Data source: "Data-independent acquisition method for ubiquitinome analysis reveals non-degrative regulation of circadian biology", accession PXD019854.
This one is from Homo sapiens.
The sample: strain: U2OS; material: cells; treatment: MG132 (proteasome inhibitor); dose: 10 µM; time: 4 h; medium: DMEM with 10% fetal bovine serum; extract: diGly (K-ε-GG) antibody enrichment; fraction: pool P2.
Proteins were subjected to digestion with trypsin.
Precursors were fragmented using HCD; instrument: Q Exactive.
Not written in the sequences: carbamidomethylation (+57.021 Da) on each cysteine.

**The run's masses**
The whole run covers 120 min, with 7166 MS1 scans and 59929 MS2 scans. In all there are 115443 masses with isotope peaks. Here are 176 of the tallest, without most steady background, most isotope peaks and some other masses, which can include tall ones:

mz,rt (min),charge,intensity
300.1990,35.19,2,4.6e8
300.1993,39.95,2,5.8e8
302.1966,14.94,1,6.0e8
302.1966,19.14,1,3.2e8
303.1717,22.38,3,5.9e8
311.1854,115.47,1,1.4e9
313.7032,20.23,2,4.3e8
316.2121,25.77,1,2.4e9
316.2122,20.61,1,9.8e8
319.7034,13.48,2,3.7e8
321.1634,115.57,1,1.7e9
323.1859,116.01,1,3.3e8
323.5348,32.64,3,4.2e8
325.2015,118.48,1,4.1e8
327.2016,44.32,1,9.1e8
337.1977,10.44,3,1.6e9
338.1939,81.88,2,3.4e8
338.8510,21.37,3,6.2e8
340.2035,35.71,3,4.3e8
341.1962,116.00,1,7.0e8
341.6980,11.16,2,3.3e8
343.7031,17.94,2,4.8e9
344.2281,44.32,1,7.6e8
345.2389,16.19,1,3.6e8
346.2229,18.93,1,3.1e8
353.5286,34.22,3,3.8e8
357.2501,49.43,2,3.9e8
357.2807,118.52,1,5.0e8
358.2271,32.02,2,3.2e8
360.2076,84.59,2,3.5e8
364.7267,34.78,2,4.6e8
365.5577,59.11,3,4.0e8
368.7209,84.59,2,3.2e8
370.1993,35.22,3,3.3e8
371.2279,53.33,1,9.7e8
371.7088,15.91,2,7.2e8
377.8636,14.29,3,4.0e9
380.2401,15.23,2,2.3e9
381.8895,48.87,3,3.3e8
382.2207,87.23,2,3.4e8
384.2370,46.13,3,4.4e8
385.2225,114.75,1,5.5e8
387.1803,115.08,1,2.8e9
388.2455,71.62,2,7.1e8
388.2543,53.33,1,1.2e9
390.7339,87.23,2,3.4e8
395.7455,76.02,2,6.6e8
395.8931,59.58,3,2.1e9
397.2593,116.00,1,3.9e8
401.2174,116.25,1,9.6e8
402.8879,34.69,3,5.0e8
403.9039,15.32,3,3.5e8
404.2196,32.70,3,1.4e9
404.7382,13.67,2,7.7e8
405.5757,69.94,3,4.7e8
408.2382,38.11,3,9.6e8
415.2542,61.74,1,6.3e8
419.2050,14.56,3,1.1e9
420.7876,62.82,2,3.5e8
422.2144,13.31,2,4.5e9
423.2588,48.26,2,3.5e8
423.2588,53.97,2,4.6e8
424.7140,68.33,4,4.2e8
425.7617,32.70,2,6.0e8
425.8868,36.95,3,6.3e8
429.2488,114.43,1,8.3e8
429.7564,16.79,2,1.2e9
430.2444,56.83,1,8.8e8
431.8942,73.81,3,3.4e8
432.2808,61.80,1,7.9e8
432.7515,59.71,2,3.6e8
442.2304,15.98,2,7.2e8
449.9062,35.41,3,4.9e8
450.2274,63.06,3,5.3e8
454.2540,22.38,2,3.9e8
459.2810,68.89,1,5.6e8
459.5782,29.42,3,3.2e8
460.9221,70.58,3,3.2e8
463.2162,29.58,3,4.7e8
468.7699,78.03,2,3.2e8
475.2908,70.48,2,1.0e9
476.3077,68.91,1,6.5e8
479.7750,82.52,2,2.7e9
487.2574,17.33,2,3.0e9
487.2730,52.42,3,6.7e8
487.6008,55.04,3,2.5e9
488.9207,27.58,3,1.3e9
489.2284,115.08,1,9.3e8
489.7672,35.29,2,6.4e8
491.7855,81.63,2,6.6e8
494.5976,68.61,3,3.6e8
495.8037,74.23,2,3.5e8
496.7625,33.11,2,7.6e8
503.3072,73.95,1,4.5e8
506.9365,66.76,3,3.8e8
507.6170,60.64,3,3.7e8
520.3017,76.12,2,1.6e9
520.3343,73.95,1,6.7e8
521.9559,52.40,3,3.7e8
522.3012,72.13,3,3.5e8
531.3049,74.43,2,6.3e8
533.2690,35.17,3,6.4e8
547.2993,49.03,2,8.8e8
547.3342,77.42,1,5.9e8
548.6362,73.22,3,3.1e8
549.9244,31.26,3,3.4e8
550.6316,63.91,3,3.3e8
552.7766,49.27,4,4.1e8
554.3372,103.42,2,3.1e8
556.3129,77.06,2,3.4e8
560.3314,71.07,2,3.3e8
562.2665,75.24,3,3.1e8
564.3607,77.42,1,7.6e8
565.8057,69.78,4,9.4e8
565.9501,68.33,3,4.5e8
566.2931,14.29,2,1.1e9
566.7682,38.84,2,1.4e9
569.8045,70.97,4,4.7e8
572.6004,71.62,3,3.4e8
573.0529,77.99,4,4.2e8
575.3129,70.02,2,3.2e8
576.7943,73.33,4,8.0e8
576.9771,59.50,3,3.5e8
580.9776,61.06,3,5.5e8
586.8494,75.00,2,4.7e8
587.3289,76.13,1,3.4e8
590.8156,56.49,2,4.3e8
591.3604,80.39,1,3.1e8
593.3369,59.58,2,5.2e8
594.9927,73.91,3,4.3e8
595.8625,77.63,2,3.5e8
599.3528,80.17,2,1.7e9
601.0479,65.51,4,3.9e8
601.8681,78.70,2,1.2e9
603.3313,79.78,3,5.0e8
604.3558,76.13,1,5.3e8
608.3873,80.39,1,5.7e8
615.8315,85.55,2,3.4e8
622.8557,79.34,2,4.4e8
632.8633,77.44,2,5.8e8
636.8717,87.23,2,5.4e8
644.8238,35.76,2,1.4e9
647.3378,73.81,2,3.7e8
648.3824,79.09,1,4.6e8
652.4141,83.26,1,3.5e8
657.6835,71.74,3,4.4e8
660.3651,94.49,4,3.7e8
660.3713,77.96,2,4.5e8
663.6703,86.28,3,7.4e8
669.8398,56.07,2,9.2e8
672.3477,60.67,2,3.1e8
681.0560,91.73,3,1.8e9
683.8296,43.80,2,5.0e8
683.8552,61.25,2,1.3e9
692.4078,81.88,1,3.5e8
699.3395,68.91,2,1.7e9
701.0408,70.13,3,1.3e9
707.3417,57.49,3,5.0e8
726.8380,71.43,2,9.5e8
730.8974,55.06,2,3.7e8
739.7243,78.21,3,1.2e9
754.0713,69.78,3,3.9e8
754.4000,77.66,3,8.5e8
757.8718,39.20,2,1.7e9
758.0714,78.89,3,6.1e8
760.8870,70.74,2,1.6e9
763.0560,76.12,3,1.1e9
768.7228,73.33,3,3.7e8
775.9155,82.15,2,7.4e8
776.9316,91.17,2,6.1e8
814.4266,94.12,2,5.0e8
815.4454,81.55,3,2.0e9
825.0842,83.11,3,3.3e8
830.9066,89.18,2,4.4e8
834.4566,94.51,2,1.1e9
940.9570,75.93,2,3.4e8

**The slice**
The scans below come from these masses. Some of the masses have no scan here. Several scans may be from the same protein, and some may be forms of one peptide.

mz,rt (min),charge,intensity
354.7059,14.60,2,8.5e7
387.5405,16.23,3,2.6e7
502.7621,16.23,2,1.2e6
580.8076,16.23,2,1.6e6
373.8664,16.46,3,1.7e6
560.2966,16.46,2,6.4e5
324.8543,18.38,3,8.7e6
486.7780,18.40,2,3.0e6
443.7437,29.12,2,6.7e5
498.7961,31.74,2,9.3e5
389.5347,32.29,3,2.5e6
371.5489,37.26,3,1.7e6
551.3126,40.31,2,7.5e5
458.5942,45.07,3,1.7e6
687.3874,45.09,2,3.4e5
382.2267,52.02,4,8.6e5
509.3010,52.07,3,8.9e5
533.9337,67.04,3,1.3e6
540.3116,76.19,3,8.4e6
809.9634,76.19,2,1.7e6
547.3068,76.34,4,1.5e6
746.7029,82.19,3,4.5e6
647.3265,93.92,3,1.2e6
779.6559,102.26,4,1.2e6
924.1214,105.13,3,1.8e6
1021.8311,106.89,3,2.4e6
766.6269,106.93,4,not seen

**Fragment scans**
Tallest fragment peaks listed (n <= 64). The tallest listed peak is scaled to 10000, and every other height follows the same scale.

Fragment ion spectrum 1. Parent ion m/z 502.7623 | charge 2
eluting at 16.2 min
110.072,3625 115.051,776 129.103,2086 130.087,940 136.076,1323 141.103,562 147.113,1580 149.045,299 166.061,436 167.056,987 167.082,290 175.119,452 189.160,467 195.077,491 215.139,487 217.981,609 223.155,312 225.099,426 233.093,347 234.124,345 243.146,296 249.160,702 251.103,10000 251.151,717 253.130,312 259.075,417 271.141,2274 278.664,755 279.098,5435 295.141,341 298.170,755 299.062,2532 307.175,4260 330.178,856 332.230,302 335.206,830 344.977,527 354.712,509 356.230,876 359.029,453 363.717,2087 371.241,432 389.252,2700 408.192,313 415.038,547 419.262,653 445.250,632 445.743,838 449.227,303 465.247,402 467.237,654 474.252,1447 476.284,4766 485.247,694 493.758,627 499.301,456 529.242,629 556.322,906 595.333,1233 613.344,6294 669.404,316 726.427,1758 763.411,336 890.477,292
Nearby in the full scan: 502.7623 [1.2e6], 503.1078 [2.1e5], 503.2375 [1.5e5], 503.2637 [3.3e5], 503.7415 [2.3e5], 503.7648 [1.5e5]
Fragment assignments:
110.072  H immonium
129.103  y1-H2O
130.087  y1-NH3
136.076  Y immonium
147.113  y1
223.155  IH-CO internal
225.099  HS internal
251.103  a2
251.151  IH internal
279.098  b2
298.170  y4-H2O^2
307.175  y4^2
330.178  SK[GG] internal
354.712  y5-H2O^2
363.717  y5^2
371.241  y2-H2O
389.252  y2
445.250  y6^2
449.227  HSK[GG]-H2O internal
467.237  HSK[GG] internal
476.284  y3
493.758  parent-H2O^2
529.242  b4
595.333  y4-H2O
613.344  y4
726.427  y5
Peptide: DYIHSK[GG]K, 99%

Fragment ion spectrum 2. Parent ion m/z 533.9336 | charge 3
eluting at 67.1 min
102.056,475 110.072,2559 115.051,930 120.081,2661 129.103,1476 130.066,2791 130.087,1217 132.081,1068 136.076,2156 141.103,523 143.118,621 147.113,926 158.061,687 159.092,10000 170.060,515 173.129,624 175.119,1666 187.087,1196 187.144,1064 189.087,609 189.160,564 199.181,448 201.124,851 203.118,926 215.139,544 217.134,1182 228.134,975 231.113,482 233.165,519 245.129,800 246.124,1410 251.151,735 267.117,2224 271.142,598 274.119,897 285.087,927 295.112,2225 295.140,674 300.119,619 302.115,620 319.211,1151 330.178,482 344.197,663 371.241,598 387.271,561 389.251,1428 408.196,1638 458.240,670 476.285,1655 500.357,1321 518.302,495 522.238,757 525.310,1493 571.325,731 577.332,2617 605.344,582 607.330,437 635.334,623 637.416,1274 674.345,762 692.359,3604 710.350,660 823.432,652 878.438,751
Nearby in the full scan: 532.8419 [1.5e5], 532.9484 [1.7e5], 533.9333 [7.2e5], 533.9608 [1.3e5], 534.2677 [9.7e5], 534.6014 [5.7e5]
Fragment assignments:
115.051  GG internal
120.081  F immonium
129.103  y1-H2O
130.087  y1-NH3
147.113  y1
159.092  W immonium
173.129  LS-CO internal
189.087  TS internal
201.124  LS internal
228.134  IGG internal
231.113  b2-CH4SO
246.124  SW-CO internal
267.117  a2
274.119  SW internal
295.112  b2
302.115  WD internal
330.178  SK[GG] internal
344.197  b3-CH4SO
371.241  y2-H2O
389.251  y2
408.196  b3
458.240  b5-CH4SO
476.285  y3
522.238  b5
571.325  b6-CH4SO
577.332  y4
674.345  y5-H2O
692.359  y5
878.438  y6
Peptide: M[Oxidation]FIGGLSWDTSK[GG]K, 99%

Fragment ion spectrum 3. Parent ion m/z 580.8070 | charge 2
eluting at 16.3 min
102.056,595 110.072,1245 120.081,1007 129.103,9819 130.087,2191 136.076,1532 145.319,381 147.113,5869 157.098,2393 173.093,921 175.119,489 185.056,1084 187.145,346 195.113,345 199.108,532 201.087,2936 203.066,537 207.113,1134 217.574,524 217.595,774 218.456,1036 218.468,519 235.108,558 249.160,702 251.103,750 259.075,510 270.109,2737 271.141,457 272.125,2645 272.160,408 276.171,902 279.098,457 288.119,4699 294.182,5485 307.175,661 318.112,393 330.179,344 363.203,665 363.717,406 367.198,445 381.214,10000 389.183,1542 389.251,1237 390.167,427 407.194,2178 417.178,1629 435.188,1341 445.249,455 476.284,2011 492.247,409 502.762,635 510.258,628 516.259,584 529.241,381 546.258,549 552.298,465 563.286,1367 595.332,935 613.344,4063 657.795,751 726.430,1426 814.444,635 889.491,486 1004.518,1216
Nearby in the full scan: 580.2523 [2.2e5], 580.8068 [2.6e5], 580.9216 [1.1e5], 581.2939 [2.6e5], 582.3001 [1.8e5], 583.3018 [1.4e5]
Compared with scan 1, this peptide measures about 156.09 Da heavier. The two peak together, so the shorter may have broken off the longer in the ion source. The peaks in common include scan 1's y1, y2, y3, y4, y4^2, y5, y5^2 and y6^2. Shifted by that mass: that scan's b2 to 435.188 (b4 here).
Fragment assignments:
110.072  H immonium
129.103  a2
130.087  y1-NH3
136.076  Y immonium
147.113  y1
157.098  b2
251.103  DY-CO internal
272.125  b3
279.098  DY internal
307.175  y4^2
330.179  SK[GG] internal
363.717  y5^2
389.251  y2
407.194  a4
417.178  b4-H2O
435.188  b4
445.249  y6^2
476.284  y3
502.762  y7^2
529.241  DYIH internal
552.298  y8^2
595.332  y4-H2O
613.344  y4
726.430  y5
889.491  y6
1004.518  y7
Peptide: GVDYIHSK[GG]K, 99%

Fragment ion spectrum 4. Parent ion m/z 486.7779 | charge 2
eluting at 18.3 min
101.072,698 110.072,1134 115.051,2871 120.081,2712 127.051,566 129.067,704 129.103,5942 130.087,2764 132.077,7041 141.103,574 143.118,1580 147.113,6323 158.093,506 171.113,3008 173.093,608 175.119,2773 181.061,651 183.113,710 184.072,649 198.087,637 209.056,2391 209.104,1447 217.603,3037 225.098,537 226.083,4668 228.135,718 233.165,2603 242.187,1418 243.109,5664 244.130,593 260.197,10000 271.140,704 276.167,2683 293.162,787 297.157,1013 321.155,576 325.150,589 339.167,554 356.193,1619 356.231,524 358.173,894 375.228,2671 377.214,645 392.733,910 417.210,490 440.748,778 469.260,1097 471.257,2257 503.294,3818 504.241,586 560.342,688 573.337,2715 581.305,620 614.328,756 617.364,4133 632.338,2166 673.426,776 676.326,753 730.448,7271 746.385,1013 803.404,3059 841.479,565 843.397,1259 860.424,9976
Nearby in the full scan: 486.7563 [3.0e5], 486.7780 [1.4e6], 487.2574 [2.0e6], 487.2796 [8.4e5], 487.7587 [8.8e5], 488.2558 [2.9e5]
Fragment assignments:
101.072  Q immonium
129.103  y1-H2O
130.087  y1-NH3
147.113  y1
225.098  b2-H2O
226.083  b2-NH3
242.187  y2-H2O
243.109  b2
260.197  y2
339.167  b3-NH3
356.193  b3
375.228  y3
471.257  LK[GG]D internal
581.305  b4-NH3
617.364  y4
730.448  y5
841.479  y6-NH3
Peptide: NQLK[GG]DLK, 99%

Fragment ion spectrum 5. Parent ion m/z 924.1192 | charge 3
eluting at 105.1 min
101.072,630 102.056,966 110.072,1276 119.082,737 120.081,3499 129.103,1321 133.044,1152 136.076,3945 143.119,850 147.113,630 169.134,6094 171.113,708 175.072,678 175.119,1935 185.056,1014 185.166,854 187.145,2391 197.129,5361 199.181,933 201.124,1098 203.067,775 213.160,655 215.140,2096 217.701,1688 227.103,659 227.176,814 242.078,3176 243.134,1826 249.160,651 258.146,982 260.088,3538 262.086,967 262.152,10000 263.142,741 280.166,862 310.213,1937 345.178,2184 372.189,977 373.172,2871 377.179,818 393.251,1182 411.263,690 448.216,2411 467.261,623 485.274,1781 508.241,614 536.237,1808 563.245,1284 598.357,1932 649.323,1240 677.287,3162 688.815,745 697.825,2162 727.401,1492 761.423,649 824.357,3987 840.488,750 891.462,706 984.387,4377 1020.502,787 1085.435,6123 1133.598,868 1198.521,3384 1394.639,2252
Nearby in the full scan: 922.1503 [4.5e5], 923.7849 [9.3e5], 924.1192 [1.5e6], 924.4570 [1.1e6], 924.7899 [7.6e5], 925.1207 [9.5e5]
Fragment assignments:
102.056  E immonium
120.081  F immonium
133.044  C(cam) immonium
136.076  Y immonium
143.119  GL-CO internal
169.134  PV-CO internal
171.113  GL internal
175.072  a2
175.119  y1
185.056  b2-H2O
185.166  VL-CO internal
187.145  LT-CO internal
197.129  PV internal
199.181  LI-CO internal
203.067  b2
213.160  VL internal
215.140  LT internal
227.103  EP internal
227.176  LI internal
242.078  b3-H2O
243.134  EL internal
258.146  SGL internal
260.088  b3
262.086  TC internal
262.152  y2
310.213  PVL internal
345.178  a4
372.189  K[GG]E internal
373.172  b4
377.179  y3
411.263  PVLT internal
448.216  y4
467.261  LK[GG]E-H2O internal
485.274  LK[GG]E internal
508.241  a5
536.237  b5
563.245  y5
598.357  LK[GG]EL internal
649.323  b6
677.287  y6
688.815  y12-H2O^2
697.825  y12^2
824.357  y7
891.462  b7
984.387  y8
1020.502  b8
1085.435  y9
1133.598  b9
1198.521  y10
1394.639  y12
Peptide: DSGLYLK[GG]ELIEPVLTCFNDADSR picked at isotope +1, 99%

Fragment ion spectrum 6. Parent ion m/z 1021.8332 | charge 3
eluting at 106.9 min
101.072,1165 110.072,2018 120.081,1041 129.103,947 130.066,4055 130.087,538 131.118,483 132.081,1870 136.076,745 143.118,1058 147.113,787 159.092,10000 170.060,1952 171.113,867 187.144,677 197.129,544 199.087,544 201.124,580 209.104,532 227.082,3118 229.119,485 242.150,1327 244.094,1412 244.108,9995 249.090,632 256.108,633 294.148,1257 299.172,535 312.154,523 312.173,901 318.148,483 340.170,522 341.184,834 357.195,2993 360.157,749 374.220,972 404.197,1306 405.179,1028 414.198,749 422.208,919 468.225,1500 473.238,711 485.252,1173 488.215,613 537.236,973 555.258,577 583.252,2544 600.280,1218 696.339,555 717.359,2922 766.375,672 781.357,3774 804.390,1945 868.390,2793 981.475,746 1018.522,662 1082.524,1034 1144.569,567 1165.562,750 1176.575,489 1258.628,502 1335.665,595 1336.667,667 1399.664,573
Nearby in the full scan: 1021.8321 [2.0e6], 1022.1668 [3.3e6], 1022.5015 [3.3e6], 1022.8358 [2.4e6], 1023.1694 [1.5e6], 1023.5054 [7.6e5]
Fragment assignments:
101.072  Q immonium
110.072  H immonium
120.081  F immonium
129.103  y1-H2O
130.087  y1-NH3
143.118  GL-CO internal
147.113  y1
159.092  W immonium
171.113  GL internal
201.124  LS internal
209.104  HA internal
229.119  DI internal
242.150  LQ internal
244.094  QD internal
244.108  b2
249.090  M[Oxidation]T internal
294.148  y2
299.172  GLQ internal
318.148  GIM[Oxidation] internal
357.195  b3
360.157  PFD internal
404.197  y3-H2O
405.179  y3-NH3
414.198  GLQD internal
422.208  y3
468.225  b4-NH3
473.238  y4-CH4SO
485.252  b4
488.215  PFDQ internal
537.236  y4
583.252  b5-NH3
600.280  b5
696.339  b6-NH3
717.359  y6-CH4SO
781.357  y6
804.390  y7-CH4SO
868.390  y7
981.475  y8
1018.522  y9-CH4SO
1082.524  y9
1165.562  y10-CH4SO
1335.665  y12-CH4SO
1336.667  y12-CH4SO 13C
1399.664  y12
Peptide: WGLQDIDTIIDHASVGIM[Oxidation]TLSPFDQM[Oxidation]K, 99%

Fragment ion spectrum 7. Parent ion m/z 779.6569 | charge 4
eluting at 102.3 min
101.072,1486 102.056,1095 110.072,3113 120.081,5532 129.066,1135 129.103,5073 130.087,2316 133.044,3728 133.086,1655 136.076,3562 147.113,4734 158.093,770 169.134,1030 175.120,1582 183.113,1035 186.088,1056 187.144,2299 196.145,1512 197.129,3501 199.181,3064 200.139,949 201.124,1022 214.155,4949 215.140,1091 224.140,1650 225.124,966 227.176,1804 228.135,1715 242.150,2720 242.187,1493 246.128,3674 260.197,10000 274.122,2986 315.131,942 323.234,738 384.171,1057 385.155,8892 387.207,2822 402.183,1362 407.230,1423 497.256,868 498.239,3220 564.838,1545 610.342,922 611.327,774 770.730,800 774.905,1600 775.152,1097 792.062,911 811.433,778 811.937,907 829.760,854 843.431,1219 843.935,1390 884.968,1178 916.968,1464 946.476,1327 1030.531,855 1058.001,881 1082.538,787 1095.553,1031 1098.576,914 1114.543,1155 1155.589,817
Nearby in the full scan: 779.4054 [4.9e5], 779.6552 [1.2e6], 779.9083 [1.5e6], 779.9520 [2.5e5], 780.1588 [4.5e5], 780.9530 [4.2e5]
Fragment assignments:
101.072  a1
102.056  E immonium
110.072  H immonium
120.081  F immonium
129.103  y1-H2O
130.087  y1-NH3
133.044  C(cam) immonium
147.113  y1
158.093  NA-CO internal
186.088  NA internal
199.181  LL-CO internal
200.139  LN-CO internal
214.155  a2
224.140  b2-H2O
225.124  b2-NH3
227.176  LL internal
228.135  LN internal
242.150  b2
242.187  y2-H2O
246.128  LC-CO internal
260.197  y2
274.122  LC internal
315.131  NAE internal
384.171  b3-H2O
385.155  b3-NH3
387.207  LCL internal
402.183  b3
497.256  b4-H2O
498.239  b4-NH3
564.838  y9^2
610.342  b5-H2O
611.327  b5-NH3
774.905  y13^2
775.152  parent-NH3^4
792.062  y20^3
811.433  y14-CH4SO^2
811.937  y14-CH4SO^2 13C
829.760  y21^3
843.431  y14^2
843.935  y14^2 13C
884.968  y15-CH4SO^2
916.968  y15^2
1030.531  y17^2
Peptide: QLCLLLNAENIFHSM[Oxidation]ADILLREEDLK picked at isotope +1, 90%

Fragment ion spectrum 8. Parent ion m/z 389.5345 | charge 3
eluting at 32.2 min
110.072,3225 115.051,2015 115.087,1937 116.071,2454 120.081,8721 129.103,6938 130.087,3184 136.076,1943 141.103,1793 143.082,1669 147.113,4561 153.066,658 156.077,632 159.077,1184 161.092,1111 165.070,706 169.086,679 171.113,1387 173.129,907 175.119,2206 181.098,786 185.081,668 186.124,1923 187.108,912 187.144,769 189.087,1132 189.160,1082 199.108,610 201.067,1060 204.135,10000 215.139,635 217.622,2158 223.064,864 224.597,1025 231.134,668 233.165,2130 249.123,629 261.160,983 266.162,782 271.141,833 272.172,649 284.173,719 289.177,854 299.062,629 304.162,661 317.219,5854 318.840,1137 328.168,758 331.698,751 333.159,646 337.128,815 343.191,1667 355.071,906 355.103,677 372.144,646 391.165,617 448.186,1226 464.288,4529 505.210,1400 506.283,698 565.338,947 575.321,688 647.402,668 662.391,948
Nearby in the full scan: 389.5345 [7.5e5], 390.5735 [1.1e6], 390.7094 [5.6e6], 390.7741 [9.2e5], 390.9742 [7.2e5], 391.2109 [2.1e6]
Fragment assignments:
120.081  F immonium
129.103  y1-H2O
130.087  y1-NH3
147.113  y1
186.124  y2-H2O
187.108  y2-NH3
204.135  y2
317.219  y3
331.698  y6^2
464.288  y4
505.210  b3
565.338  y5
662.391  y6
Peptide: M[Oxidation]K[GG]DPTFLGK, 99%

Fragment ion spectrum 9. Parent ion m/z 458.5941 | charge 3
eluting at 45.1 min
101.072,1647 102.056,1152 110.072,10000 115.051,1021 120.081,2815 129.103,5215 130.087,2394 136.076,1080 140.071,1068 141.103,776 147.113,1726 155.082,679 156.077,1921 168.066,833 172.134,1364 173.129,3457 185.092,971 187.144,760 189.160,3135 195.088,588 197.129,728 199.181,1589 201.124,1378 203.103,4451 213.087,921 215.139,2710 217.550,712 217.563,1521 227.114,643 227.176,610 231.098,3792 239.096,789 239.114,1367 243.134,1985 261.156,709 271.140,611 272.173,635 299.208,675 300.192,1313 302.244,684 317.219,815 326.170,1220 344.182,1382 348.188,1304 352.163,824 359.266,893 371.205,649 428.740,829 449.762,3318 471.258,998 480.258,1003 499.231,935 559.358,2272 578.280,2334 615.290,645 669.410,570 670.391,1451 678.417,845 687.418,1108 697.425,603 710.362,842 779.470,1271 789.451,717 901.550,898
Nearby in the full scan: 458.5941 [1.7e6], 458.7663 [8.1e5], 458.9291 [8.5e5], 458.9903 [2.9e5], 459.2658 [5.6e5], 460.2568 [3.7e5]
Fragment assignments:
102.056  E immonium
129.103  y1-H2O
130.087  y1-NH3
147.113  y1
199.181  a2
227.176  b2
261.156  y2
348.188  y3
578.280  y5
697.425  b5
779.470  b6-NH3
Peptide: LLK[GG]DIVTESNK, 90%

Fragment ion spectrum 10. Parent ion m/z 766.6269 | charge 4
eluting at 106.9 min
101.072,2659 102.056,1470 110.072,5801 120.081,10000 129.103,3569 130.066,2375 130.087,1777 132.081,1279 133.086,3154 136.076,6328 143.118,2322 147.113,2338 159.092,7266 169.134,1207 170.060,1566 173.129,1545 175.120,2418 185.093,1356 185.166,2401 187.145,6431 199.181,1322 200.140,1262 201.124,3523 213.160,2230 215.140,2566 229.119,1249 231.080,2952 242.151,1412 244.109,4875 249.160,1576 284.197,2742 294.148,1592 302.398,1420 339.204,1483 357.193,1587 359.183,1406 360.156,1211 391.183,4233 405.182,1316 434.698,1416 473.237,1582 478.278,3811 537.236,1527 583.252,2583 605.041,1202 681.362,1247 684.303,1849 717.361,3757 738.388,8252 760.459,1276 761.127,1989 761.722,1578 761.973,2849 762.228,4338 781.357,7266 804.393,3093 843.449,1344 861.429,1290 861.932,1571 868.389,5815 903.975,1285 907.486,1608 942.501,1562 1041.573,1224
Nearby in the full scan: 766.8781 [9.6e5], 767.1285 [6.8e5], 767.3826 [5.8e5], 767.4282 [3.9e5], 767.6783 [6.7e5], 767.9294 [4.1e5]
Same neutral mass as scan 6, at another charge and at about the same time. Recurring here: that scan's b2, b3, y1, y2, y4, y6 and y7.
Fragment assignments:
101.072  Q immonium
110.072  H immonium
120.081  F immonium
129.103  y1-H2O
130.087  y1-NH3
147.113  y1
159.092  W immonium
244.109  b2
294.148  y2
357.193  b3
359.183  y6-CH4SO^2
360.156  PFD internal
391.183  y6^2
405.182  y3-NH3
434.698  y7^2
473.237  y4-CH4SO
537.236  y4
583.252  b5-NH3
684.303  y5
717.361  y6-CH4SO
781.357  y6
804.393  y7-CH4SO
861.429  b16^2
861.932  b16^2 13C
868.389  y7
Peptide: WGLQDIDTIIDHASVGIM[Oxidation]TLSPFDQM[Oxidation]K, 90%

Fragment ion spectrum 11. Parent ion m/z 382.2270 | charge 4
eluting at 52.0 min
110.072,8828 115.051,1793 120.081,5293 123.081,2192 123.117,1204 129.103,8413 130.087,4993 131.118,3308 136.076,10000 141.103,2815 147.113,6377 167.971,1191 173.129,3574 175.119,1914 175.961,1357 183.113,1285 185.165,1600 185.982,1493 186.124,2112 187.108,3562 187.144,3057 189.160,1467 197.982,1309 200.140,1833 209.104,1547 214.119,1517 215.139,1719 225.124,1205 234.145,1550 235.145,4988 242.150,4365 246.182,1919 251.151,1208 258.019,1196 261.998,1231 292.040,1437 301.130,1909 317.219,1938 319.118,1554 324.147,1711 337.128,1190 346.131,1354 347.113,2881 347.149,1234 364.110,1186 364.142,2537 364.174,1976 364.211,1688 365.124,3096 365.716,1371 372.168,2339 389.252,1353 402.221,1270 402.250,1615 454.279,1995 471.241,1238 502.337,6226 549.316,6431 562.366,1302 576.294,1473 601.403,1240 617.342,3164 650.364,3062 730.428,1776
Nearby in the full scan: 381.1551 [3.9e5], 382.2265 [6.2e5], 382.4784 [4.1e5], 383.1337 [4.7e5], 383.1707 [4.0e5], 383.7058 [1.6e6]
Fragment assignments:
110.072  H immonium
129.103  y1-H2O
130.087  y1-NH3
136.076  Y immonium
147.113  y1
225.124  b2-NH3
242.150  b2
246.182  y2
317.219  y3
365.716  y6^2
372.168  YHA internal
454.279  y4
617.342  y5
730.428  y6
Peptide: LQVK[GG]NVIYHAVK, 99%

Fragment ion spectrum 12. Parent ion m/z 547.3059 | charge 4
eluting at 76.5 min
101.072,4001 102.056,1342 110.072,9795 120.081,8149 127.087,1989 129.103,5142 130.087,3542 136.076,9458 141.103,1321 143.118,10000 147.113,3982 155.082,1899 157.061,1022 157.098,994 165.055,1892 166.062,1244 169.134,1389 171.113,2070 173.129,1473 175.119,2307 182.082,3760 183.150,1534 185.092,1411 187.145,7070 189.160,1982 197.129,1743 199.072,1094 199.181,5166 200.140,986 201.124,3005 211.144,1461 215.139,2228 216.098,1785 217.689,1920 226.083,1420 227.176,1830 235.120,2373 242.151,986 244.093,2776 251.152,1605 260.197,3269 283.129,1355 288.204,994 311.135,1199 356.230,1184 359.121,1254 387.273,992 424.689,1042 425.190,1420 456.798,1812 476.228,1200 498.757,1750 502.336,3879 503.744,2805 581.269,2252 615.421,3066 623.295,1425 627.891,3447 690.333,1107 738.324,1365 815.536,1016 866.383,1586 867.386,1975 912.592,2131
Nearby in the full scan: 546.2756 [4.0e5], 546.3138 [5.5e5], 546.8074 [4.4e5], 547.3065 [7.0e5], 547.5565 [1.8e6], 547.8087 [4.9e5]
Fragment assignments:
101.072  Q immonium
102.056  E immonium
110.072  H immonium
129.103  y1-H2O
130.087  y1-NH3
147.113  y1
216.098  a2
226.083  b2-H2O
244.093  b2
260.197  y2
359.121  b3
456.798  y7^2
502.336  y3
581.269  b10^2
615.421  y4
815.536  y6
912.592  y7
Peptide: NEDISSHLHQIPSLLK[GG]LK, 99%

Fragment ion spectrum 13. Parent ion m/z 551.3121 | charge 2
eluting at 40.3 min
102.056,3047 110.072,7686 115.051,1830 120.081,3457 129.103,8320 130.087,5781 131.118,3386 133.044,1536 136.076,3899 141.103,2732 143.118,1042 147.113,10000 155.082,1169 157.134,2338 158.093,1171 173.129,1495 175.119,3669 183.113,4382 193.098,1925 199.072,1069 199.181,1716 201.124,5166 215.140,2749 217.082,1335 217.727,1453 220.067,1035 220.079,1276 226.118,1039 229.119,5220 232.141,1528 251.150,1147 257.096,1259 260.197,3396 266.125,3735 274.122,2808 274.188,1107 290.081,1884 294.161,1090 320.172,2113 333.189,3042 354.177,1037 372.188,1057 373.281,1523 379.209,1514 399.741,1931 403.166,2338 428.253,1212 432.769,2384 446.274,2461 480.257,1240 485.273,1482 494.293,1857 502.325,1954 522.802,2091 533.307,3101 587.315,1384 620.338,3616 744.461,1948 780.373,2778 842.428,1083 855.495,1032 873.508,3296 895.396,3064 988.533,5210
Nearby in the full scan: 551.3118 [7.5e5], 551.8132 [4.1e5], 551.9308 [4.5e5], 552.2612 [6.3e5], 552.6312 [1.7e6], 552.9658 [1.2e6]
Fragment assignments:
102.056  E immonium
129.103  y1-H2O
130.087  y1-NH3
147.113  y1
201.124  a2
229.119  b2
260.197  y2
373.281  y3
428.253  y6-H2O^2
485.273  K[GG]EL internal
502.325  y4
744.461  y5
842.428  b6
855.495  y6-H2O
873.508  y6
988.533  y7
Peptide: LDEK[GG]ELLK, 99%

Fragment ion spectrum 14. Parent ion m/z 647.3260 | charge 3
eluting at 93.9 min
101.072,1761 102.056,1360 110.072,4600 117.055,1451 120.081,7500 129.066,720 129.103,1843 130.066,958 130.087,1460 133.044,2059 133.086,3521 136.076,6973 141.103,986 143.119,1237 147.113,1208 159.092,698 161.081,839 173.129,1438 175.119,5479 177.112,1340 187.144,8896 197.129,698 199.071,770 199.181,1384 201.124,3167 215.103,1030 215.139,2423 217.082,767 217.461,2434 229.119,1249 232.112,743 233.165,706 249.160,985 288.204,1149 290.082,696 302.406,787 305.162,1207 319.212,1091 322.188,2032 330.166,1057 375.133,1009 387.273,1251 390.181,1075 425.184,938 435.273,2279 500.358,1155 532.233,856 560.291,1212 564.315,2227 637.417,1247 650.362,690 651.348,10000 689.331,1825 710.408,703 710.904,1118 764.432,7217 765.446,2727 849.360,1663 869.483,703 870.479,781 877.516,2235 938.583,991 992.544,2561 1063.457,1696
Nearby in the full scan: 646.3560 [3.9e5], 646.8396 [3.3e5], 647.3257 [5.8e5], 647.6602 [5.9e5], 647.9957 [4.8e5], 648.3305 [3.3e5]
Fragment assignments:
102.056  E immonium
120.081  F immonium
133.044  C(cam) immonium
173.129  LS-CO internal
175.119  y1
199.071  SE-H2O internal
201.124  LS internal
215.103  VD internal
217.082  SE internal
229.119  DI internal
290.082  EC internal
305.162  y2-NH3
322.188  y2
330.166  LSE internal
375.133  CVD internal
390.181  b2
425.184  b6^2
435.273  y3
532.233  b8^2
560.291  b4
564.315  y4
651.348  y5
689.331  b5
764.432  y6
849.360  b6
877.516  y7
992.544  y8
1063.457  b8
Peptide: K[GG]M[Oxidation]GLECVDILSELFR, 99%

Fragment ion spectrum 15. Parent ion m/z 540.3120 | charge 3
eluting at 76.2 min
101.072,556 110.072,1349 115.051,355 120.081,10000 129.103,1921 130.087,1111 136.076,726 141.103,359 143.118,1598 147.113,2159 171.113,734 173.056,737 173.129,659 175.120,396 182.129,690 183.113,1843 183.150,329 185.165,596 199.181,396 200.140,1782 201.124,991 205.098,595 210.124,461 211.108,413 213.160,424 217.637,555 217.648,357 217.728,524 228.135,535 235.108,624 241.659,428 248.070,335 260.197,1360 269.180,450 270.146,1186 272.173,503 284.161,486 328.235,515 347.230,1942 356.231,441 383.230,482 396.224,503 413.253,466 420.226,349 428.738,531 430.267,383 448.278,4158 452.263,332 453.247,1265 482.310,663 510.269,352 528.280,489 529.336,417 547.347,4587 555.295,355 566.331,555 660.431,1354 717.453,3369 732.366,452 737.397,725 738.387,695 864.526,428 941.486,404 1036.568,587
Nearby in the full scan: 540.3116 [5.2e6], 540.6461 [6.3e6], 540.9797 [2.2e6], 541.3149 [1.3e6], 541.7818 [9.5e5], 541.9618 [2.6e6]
Fragment assignments:
101.072  a1
120.081  F immonium
129.103  y1-H2O
130.087  y1-NH3
143.118  IG-CO internal
147.113  y1
171.113  IG internal
173.056  GD internal
173.129  VT-CO internal
183.113  VT-H2O internal
185.165  LV-CO internal
200.140  a2
201.124  VT internal
205.098  FG internal
210.124  b2-H2O
211.108  b2-NH3
213.160  LV internal
228.135  b2
260.197  y2
328.235  K[GG]I-CO internal
347.230  y3
356.231  K[GG]I internal
413.253  K[GG]IG internal
430.267  y4-H2O
448.278  y4
452.263  b3-H2O
453.247  b3-NH3
528.280  b9-NH3^2
529.336  y5-H2O
547.347  y5
566.331  b4-NH3
660.431  y6
717.453  y7
737.397  b6-H2O
738.387  b6-NH3
864.526  y8
941.486  b8-H2O
1036.568  y10
Peptide: QVK[GG]IGDFGLVTSLK, 99%

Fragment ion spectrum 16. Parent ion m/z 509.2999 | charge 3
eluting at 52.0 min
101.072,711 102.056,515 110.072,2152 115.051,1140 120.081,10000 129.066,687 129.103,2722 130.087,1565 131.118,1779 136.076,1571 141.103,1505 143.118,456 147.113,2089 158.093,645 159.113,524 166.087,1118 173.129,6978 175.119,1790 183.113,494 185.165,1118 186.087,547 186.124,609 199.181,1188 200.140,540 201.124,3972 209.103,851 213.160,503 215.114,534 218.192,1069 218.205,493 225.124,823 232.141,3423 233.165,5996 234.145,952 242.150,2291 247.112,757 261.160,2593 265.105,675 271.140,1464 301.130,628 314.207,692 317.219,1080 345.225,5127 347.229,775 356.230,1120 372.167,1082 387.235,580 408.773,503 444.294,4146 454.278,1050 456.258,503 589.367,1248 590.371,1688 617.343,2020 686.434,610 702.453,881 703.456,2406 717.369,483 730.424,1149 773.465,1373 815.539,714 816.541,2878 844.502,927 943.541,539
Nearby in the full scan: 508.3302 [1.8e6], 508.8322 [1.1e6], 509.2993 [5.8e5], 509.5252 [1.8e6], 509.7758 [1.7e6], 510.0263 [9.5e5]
The same neutral mass as scan 11, in a different charge state and at about the same time. The peaks in common include scan 11's b2, y1, y3, y4, y5 and y6.
Fragment assignments:
101.072  Q immonium
110.072  H immonium
129.103  y1-H2O
130.087  y1-NH3
136.076  Y immonium
147.113  y1
159.113  y3^2
225.124  b2-NH3
242.150  b2
317.219  y3
454.278  y4
617.343  y5
730.424  y6
943.541  y8
Peptide: LQVK[GG]NVIYHAVK, 99%

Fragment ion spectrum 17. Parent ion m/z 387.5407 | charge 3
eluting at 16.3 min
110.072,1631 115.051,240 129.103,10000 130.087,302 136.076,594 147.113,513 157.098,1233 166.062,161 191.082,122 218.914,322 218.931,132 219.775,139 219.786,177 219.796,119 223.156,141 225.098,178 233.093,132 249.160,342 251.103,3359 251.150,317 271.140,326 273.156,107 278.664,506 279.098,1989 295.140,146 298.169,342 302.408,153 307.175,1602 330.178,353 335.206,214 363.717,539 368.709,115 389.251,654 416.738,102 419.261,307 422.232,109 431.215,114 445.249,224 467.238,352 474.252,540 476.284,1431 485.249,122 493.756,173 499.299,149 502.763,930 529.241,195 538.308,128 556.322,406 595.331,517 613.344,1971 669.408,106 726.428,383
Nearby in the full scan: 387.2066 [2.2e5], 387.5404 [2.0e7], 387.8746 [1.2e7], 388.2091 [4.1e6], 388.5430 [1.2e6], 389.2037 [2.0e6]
Same neutral mass as scan 3, in a different charge state and at about the same time. Recurring here: that scan's y2, y3, y4, y4^2, y5, y5^2, y6^2 and y7^2.
Fragment assignments:
110.072  H immonium
129.103  a2
130.087  y1-NH3
136.076  Y immonium
147.113  y1
157.098  b2
223.156  IH-CO internal
225.098  HS internal
251.103  DY-CO internal
251.150  IH internal
279.098  DY internal
298.169  y4-H2O^2
307.175  y4^2
330.178  SK[GG] internal
363.717  y5^2
389.251  y2
445.249  y6^2
467.238  HSK[GG] internal
476.284  y3
493.756  y7-H2O^2
502.763  y7^2
529.241  DYIH internal
595.331  y4-H2O
613.344  y4
726.428  y5
Peptide: GVDYIHSK[GG]K, 99%

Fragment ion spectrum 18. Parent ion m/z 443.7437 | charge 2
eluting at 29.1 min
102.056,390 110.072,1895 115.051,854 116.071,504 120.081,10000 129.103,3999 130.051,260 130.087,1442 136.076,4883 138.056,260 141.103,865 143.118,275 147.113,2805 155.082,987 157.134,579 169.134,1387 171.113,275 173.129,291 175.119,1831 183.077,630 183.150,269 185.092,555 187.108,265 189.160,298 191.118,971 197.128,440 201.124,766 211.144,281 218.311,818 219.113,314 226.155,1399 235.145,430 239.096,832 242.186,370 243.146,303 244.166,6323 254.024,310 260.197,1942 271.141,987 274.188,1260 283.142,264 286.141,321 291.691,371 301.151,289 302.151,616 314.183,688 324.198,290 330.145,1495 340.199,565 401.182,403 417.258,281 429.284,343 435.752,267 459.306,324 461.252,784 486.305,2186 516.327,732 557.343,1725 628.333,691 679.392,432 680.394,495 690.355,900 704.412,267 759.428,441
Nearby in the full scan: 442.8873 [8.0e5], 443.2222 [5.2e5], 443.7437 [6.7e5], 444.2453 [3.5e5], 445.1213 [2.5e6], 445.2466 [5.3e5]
Fragment assignments:
120.081  F immonium
129.103  y1-H2O
130.087  y1-NH3
147.113  y1
155.082  a2
183.077  b2
191.118  AF-CO internal
219.113  AF internal
226.155  y2-H2O
244.166  y2
302.151  a3
314.183  AK[GG] internal
330.145  b3
340.199  K[GG]P internal
401.182  b4
461.252  FAK[GG] internal
486.305  y3
557.343  y4
704.412  y5
Peptide: [Gln->pyro-Glu]-QAFAK[GG]PK, 99%

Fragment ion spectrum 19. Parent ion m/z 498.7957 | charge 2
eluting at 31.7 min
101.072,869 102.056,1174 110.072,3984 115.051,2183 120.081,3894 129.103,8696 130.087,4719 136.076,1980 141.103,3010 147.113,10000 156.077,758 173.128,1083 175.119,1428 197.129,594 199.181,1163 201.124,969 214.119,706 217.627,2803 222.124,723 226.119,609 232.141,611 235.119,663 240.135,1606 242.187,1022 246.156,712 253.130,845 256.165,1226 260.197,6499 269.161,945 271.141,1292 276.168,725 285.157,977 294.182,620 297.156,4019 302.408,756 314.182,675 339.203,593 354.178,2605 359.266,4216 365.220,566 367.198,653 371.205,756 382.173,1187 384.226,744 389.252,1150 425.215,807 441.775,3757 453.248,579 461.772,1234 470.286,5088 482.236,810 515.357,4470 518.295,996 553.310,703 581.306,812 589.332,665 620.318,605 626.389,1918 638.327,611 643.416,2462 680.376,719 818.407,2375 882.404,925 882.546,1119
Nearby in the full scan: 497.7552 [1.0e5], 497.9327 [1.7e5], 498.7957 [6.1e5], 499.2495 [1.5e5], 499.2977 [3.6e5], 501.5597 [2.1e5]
Fragment assignments:
101.072  Q immonium
129.103  y1-H2O
130.087  y1-NH3
147.113  y1
242.187  y2-H2O
256.165  GVV internal
260.197  y2
285.157  QGV internal
354.178  b2
359.266  y3
384.226  QGVV internal
482.236  b3
515.357  y5
620.318  b5-H2O
626.389  y6-NH3
638.327  b5
643.416  y6
Peptide: [Gln->pyro-Glu]-QK[GG]QGVVLK, 99%

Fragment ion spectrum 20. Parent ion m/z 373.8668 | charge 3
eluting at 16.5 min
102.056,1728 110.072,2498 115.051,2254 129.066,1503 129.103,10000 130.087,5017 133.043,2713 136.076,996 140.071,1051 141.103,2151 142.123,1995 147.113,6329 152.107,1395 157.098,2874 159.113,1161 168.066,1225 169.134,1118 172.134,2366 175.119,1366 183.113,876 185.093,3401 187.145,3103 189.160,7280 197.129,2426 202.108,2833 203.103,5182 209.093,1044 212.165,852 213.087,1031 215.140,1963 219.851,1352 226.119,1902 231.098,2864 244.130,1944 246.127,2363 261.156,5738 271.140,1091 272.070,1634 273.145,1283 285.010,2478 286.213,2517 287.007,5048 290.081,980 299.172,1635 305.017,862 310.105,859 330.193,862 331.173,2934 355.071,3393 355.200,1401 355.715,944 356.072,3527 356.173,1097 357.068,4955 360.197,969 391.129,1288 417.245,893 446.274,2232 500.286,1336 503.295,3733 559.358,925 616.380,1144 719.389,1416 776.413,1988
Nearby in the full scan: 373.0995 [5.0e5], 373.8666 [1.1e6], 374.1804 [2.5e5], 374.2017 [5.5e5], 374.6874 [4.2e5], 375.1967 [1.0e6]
Fragment assignments:
102.056  E immonium
129.103  y1-H2O
130.087  y1-NH3
133.043  C(cam) immonium
147.113  y1
187.145  a2
197.129  b2-H2O
215.140  b2
244.130  y2-NH3
261.156  y2
391.129  TEC internal
503.295  y3
616.380  y4
776.413  y5
Peptide: LTECIK[GG]NK, 95%

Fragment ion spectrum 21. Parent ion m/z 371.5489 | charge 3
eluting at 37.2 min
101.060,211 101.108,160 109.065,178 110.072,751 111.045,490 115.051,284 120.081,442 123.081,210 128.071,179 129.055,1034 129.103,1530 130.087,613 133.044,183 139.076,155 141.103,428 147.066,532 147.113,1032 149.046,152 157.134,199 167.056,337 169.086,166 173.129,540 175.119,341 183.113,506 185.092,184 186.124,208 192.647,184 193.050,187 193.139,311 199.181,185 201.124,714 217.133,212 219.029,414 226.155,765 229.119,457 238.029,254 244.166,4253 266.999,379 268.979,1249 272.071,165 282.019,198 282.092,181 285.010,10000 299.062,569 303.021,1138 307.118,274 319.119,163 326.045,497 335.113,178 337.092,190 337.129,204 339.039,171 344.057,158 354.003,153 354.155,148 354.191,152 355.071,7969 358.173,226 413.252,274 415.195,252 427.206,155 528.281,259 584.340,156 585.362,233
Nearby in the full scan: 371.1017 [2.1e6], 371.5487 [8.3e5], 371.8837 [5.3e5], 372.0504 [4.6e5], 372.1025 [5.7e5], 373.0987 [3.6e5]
Fragment assignments:
101.108  K immonium
129.103  y1-H2O
130.087  y1-NH3
147.113  y1
201.124  a2
226.155  y2-H2O
229.119  b2
244.166  y2
528.281  b4
585.362  y5
Peptide: LDGK[GG]LIDPK, 60%

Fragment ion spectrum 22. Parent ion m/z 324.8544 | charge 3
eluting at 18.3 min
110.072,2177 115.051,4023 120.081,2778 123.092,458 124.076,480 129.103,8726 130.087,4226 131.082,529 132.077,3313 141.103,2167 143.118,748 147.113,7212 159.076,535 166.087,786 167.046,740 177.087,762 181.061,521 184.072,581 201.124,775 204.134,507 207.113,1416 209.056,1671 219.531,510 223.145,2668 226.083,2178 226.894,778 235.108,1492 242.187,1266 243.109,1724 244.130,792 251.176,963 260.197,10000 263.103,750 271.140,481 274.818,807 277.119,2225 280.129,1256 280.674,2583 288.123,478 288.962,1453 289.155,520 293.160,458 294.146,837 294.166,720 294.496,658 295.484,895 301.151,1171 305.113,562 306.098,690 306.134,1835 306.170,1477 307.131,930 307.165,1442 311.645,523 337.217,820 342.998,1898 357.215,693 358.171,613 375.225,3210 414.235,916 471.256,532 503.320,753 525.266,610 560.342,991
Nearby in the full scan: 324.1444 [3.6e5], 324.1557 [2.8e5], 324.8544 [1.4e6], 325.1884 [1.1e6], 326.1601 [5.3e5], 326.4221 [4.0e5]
The same neutral mass as scan 4, in a different charge state and at about the same time. The peaks in common include that scan's b2, y1, y2 and y3.
Fragment assignments:
129.103  y1-H2O
130.087  y1-NH3
147.113  y1
226.083  b2-NH3
242.187  y2-H2O
243.109  b2
260.197  y2
357.215  y3-H2O
375.225  y3
471.256  LK[GG]D internal
Peptide: NQLK[GG]DLK, 95%

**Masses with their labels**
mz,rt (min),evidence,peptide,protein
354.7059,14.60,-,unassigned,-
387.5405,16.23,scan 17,GVDYIHSK[GG]K,EIF2AK2
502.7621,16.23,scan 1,DYIHSK[GG]K,EIF2AK2
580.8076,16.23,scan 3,GVDYIHSK[GG]K,EIF2AK2
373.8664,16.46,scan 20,LTECIK[GG]NK,TASOR2
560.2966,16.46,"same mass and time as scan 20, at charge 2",LTECIK[GG]NK,TASOR2
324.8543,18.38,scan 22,NQLK[GG]DLK,VAC14
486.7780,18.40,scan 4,NQLK[GG]DLK,VAC14
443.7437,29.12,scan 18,[Gln->pyro-Glu]-QAFAK[GG]PK,TWF2
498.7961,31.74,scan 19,[Gln->pyro-Glu]-QK[GG]QGVVLK,EIF2AK2
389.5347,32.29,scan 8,M[Oxidation]K[GG]DPTFLGK,TASOR2
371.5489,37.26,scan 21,LDGK[GG]LIDPK (uncertain),"HNRNPDL, if the peptide is right"
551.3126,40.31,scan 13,LDEK[GG]ELLK,RAB3GAP2
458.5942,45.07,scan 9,LLK[GG]DIVTESNK,VAC14
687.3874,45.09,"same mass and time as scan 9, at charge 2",LLK[GG]DIVTESNK,VAC14
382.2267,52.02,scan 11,LQVK[GG]NVIYHAVK,KDM3A
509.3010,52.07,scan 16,LQVK[GG]NVIYHAVK,KDM3A
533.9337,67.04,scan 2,M[Oxidation]FIGGLSWDTSK[GG]K,HNRNPDL
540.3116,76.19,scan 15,QVK[GG]IGDFGLVTSLK,EIF2AK2
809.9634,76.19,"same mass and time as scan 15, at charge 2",QVK[GG]IGDFGLVTSLK,EIF2AK2
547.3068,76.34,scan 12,NEDISSHLHQIPSLLK[GG]LK,TASOR2
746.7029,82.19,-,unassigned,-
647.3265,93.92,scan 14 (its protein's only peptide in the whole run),K[GG]M[Oxidation]GLECVDILSELFR,FBXO5 (rests on one peptide)
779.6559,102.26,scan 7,QLCLLLNAENIFHSM[Oxidation]ADILLREEDLK picked at isotope +1,VAC14
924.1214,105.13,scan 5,DSGLYLK[GG]ELIEPVLTCFNDADSR picked at isotope +1,VAC14
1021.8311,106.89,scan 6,WGLQDIDTIIDHASVGIM[Oxidation]TLSPFDQM[Oxidation]K,RAB3GAP2
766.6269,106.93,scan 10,WGLQDIDTIIDHASVGIM[Oxidation]TLSPFDQM[Oxidation]K,RAB3GAP2

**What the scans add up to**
- Scans 1, 3, 15, 17 and 19: 4 peptides of Interferon-induced, double-stranded RNA-activated protein kinase (EIF2AK2, P19525). These scans cover residues 19-26, 401-409 and 427-440 of its 551 residues.
- Scans 4, 5, 7, 9 and 22: 4 peptides of Protein VAC14 homolog (VAC14, Q08AM6). These scans cover residues 86-108, 160-170, 555-580 and 604-610 of its 782 residues.
- Scans 6, 10 and 13: 2 peptides of Rab3 GTPase-activating protein non-catalytic subunit (RAB3GAP2, Q9H2M9). These scans cover residues 256-282 and 674-681 of its 1393 residues.
- Scans 8, 12 and 20: 3 peptides of Protein TASOR 2 (TASOR2, Q5VWN6). These scans cover residues 108-115, 230-238 and 2235-2252 of its 2430 residues.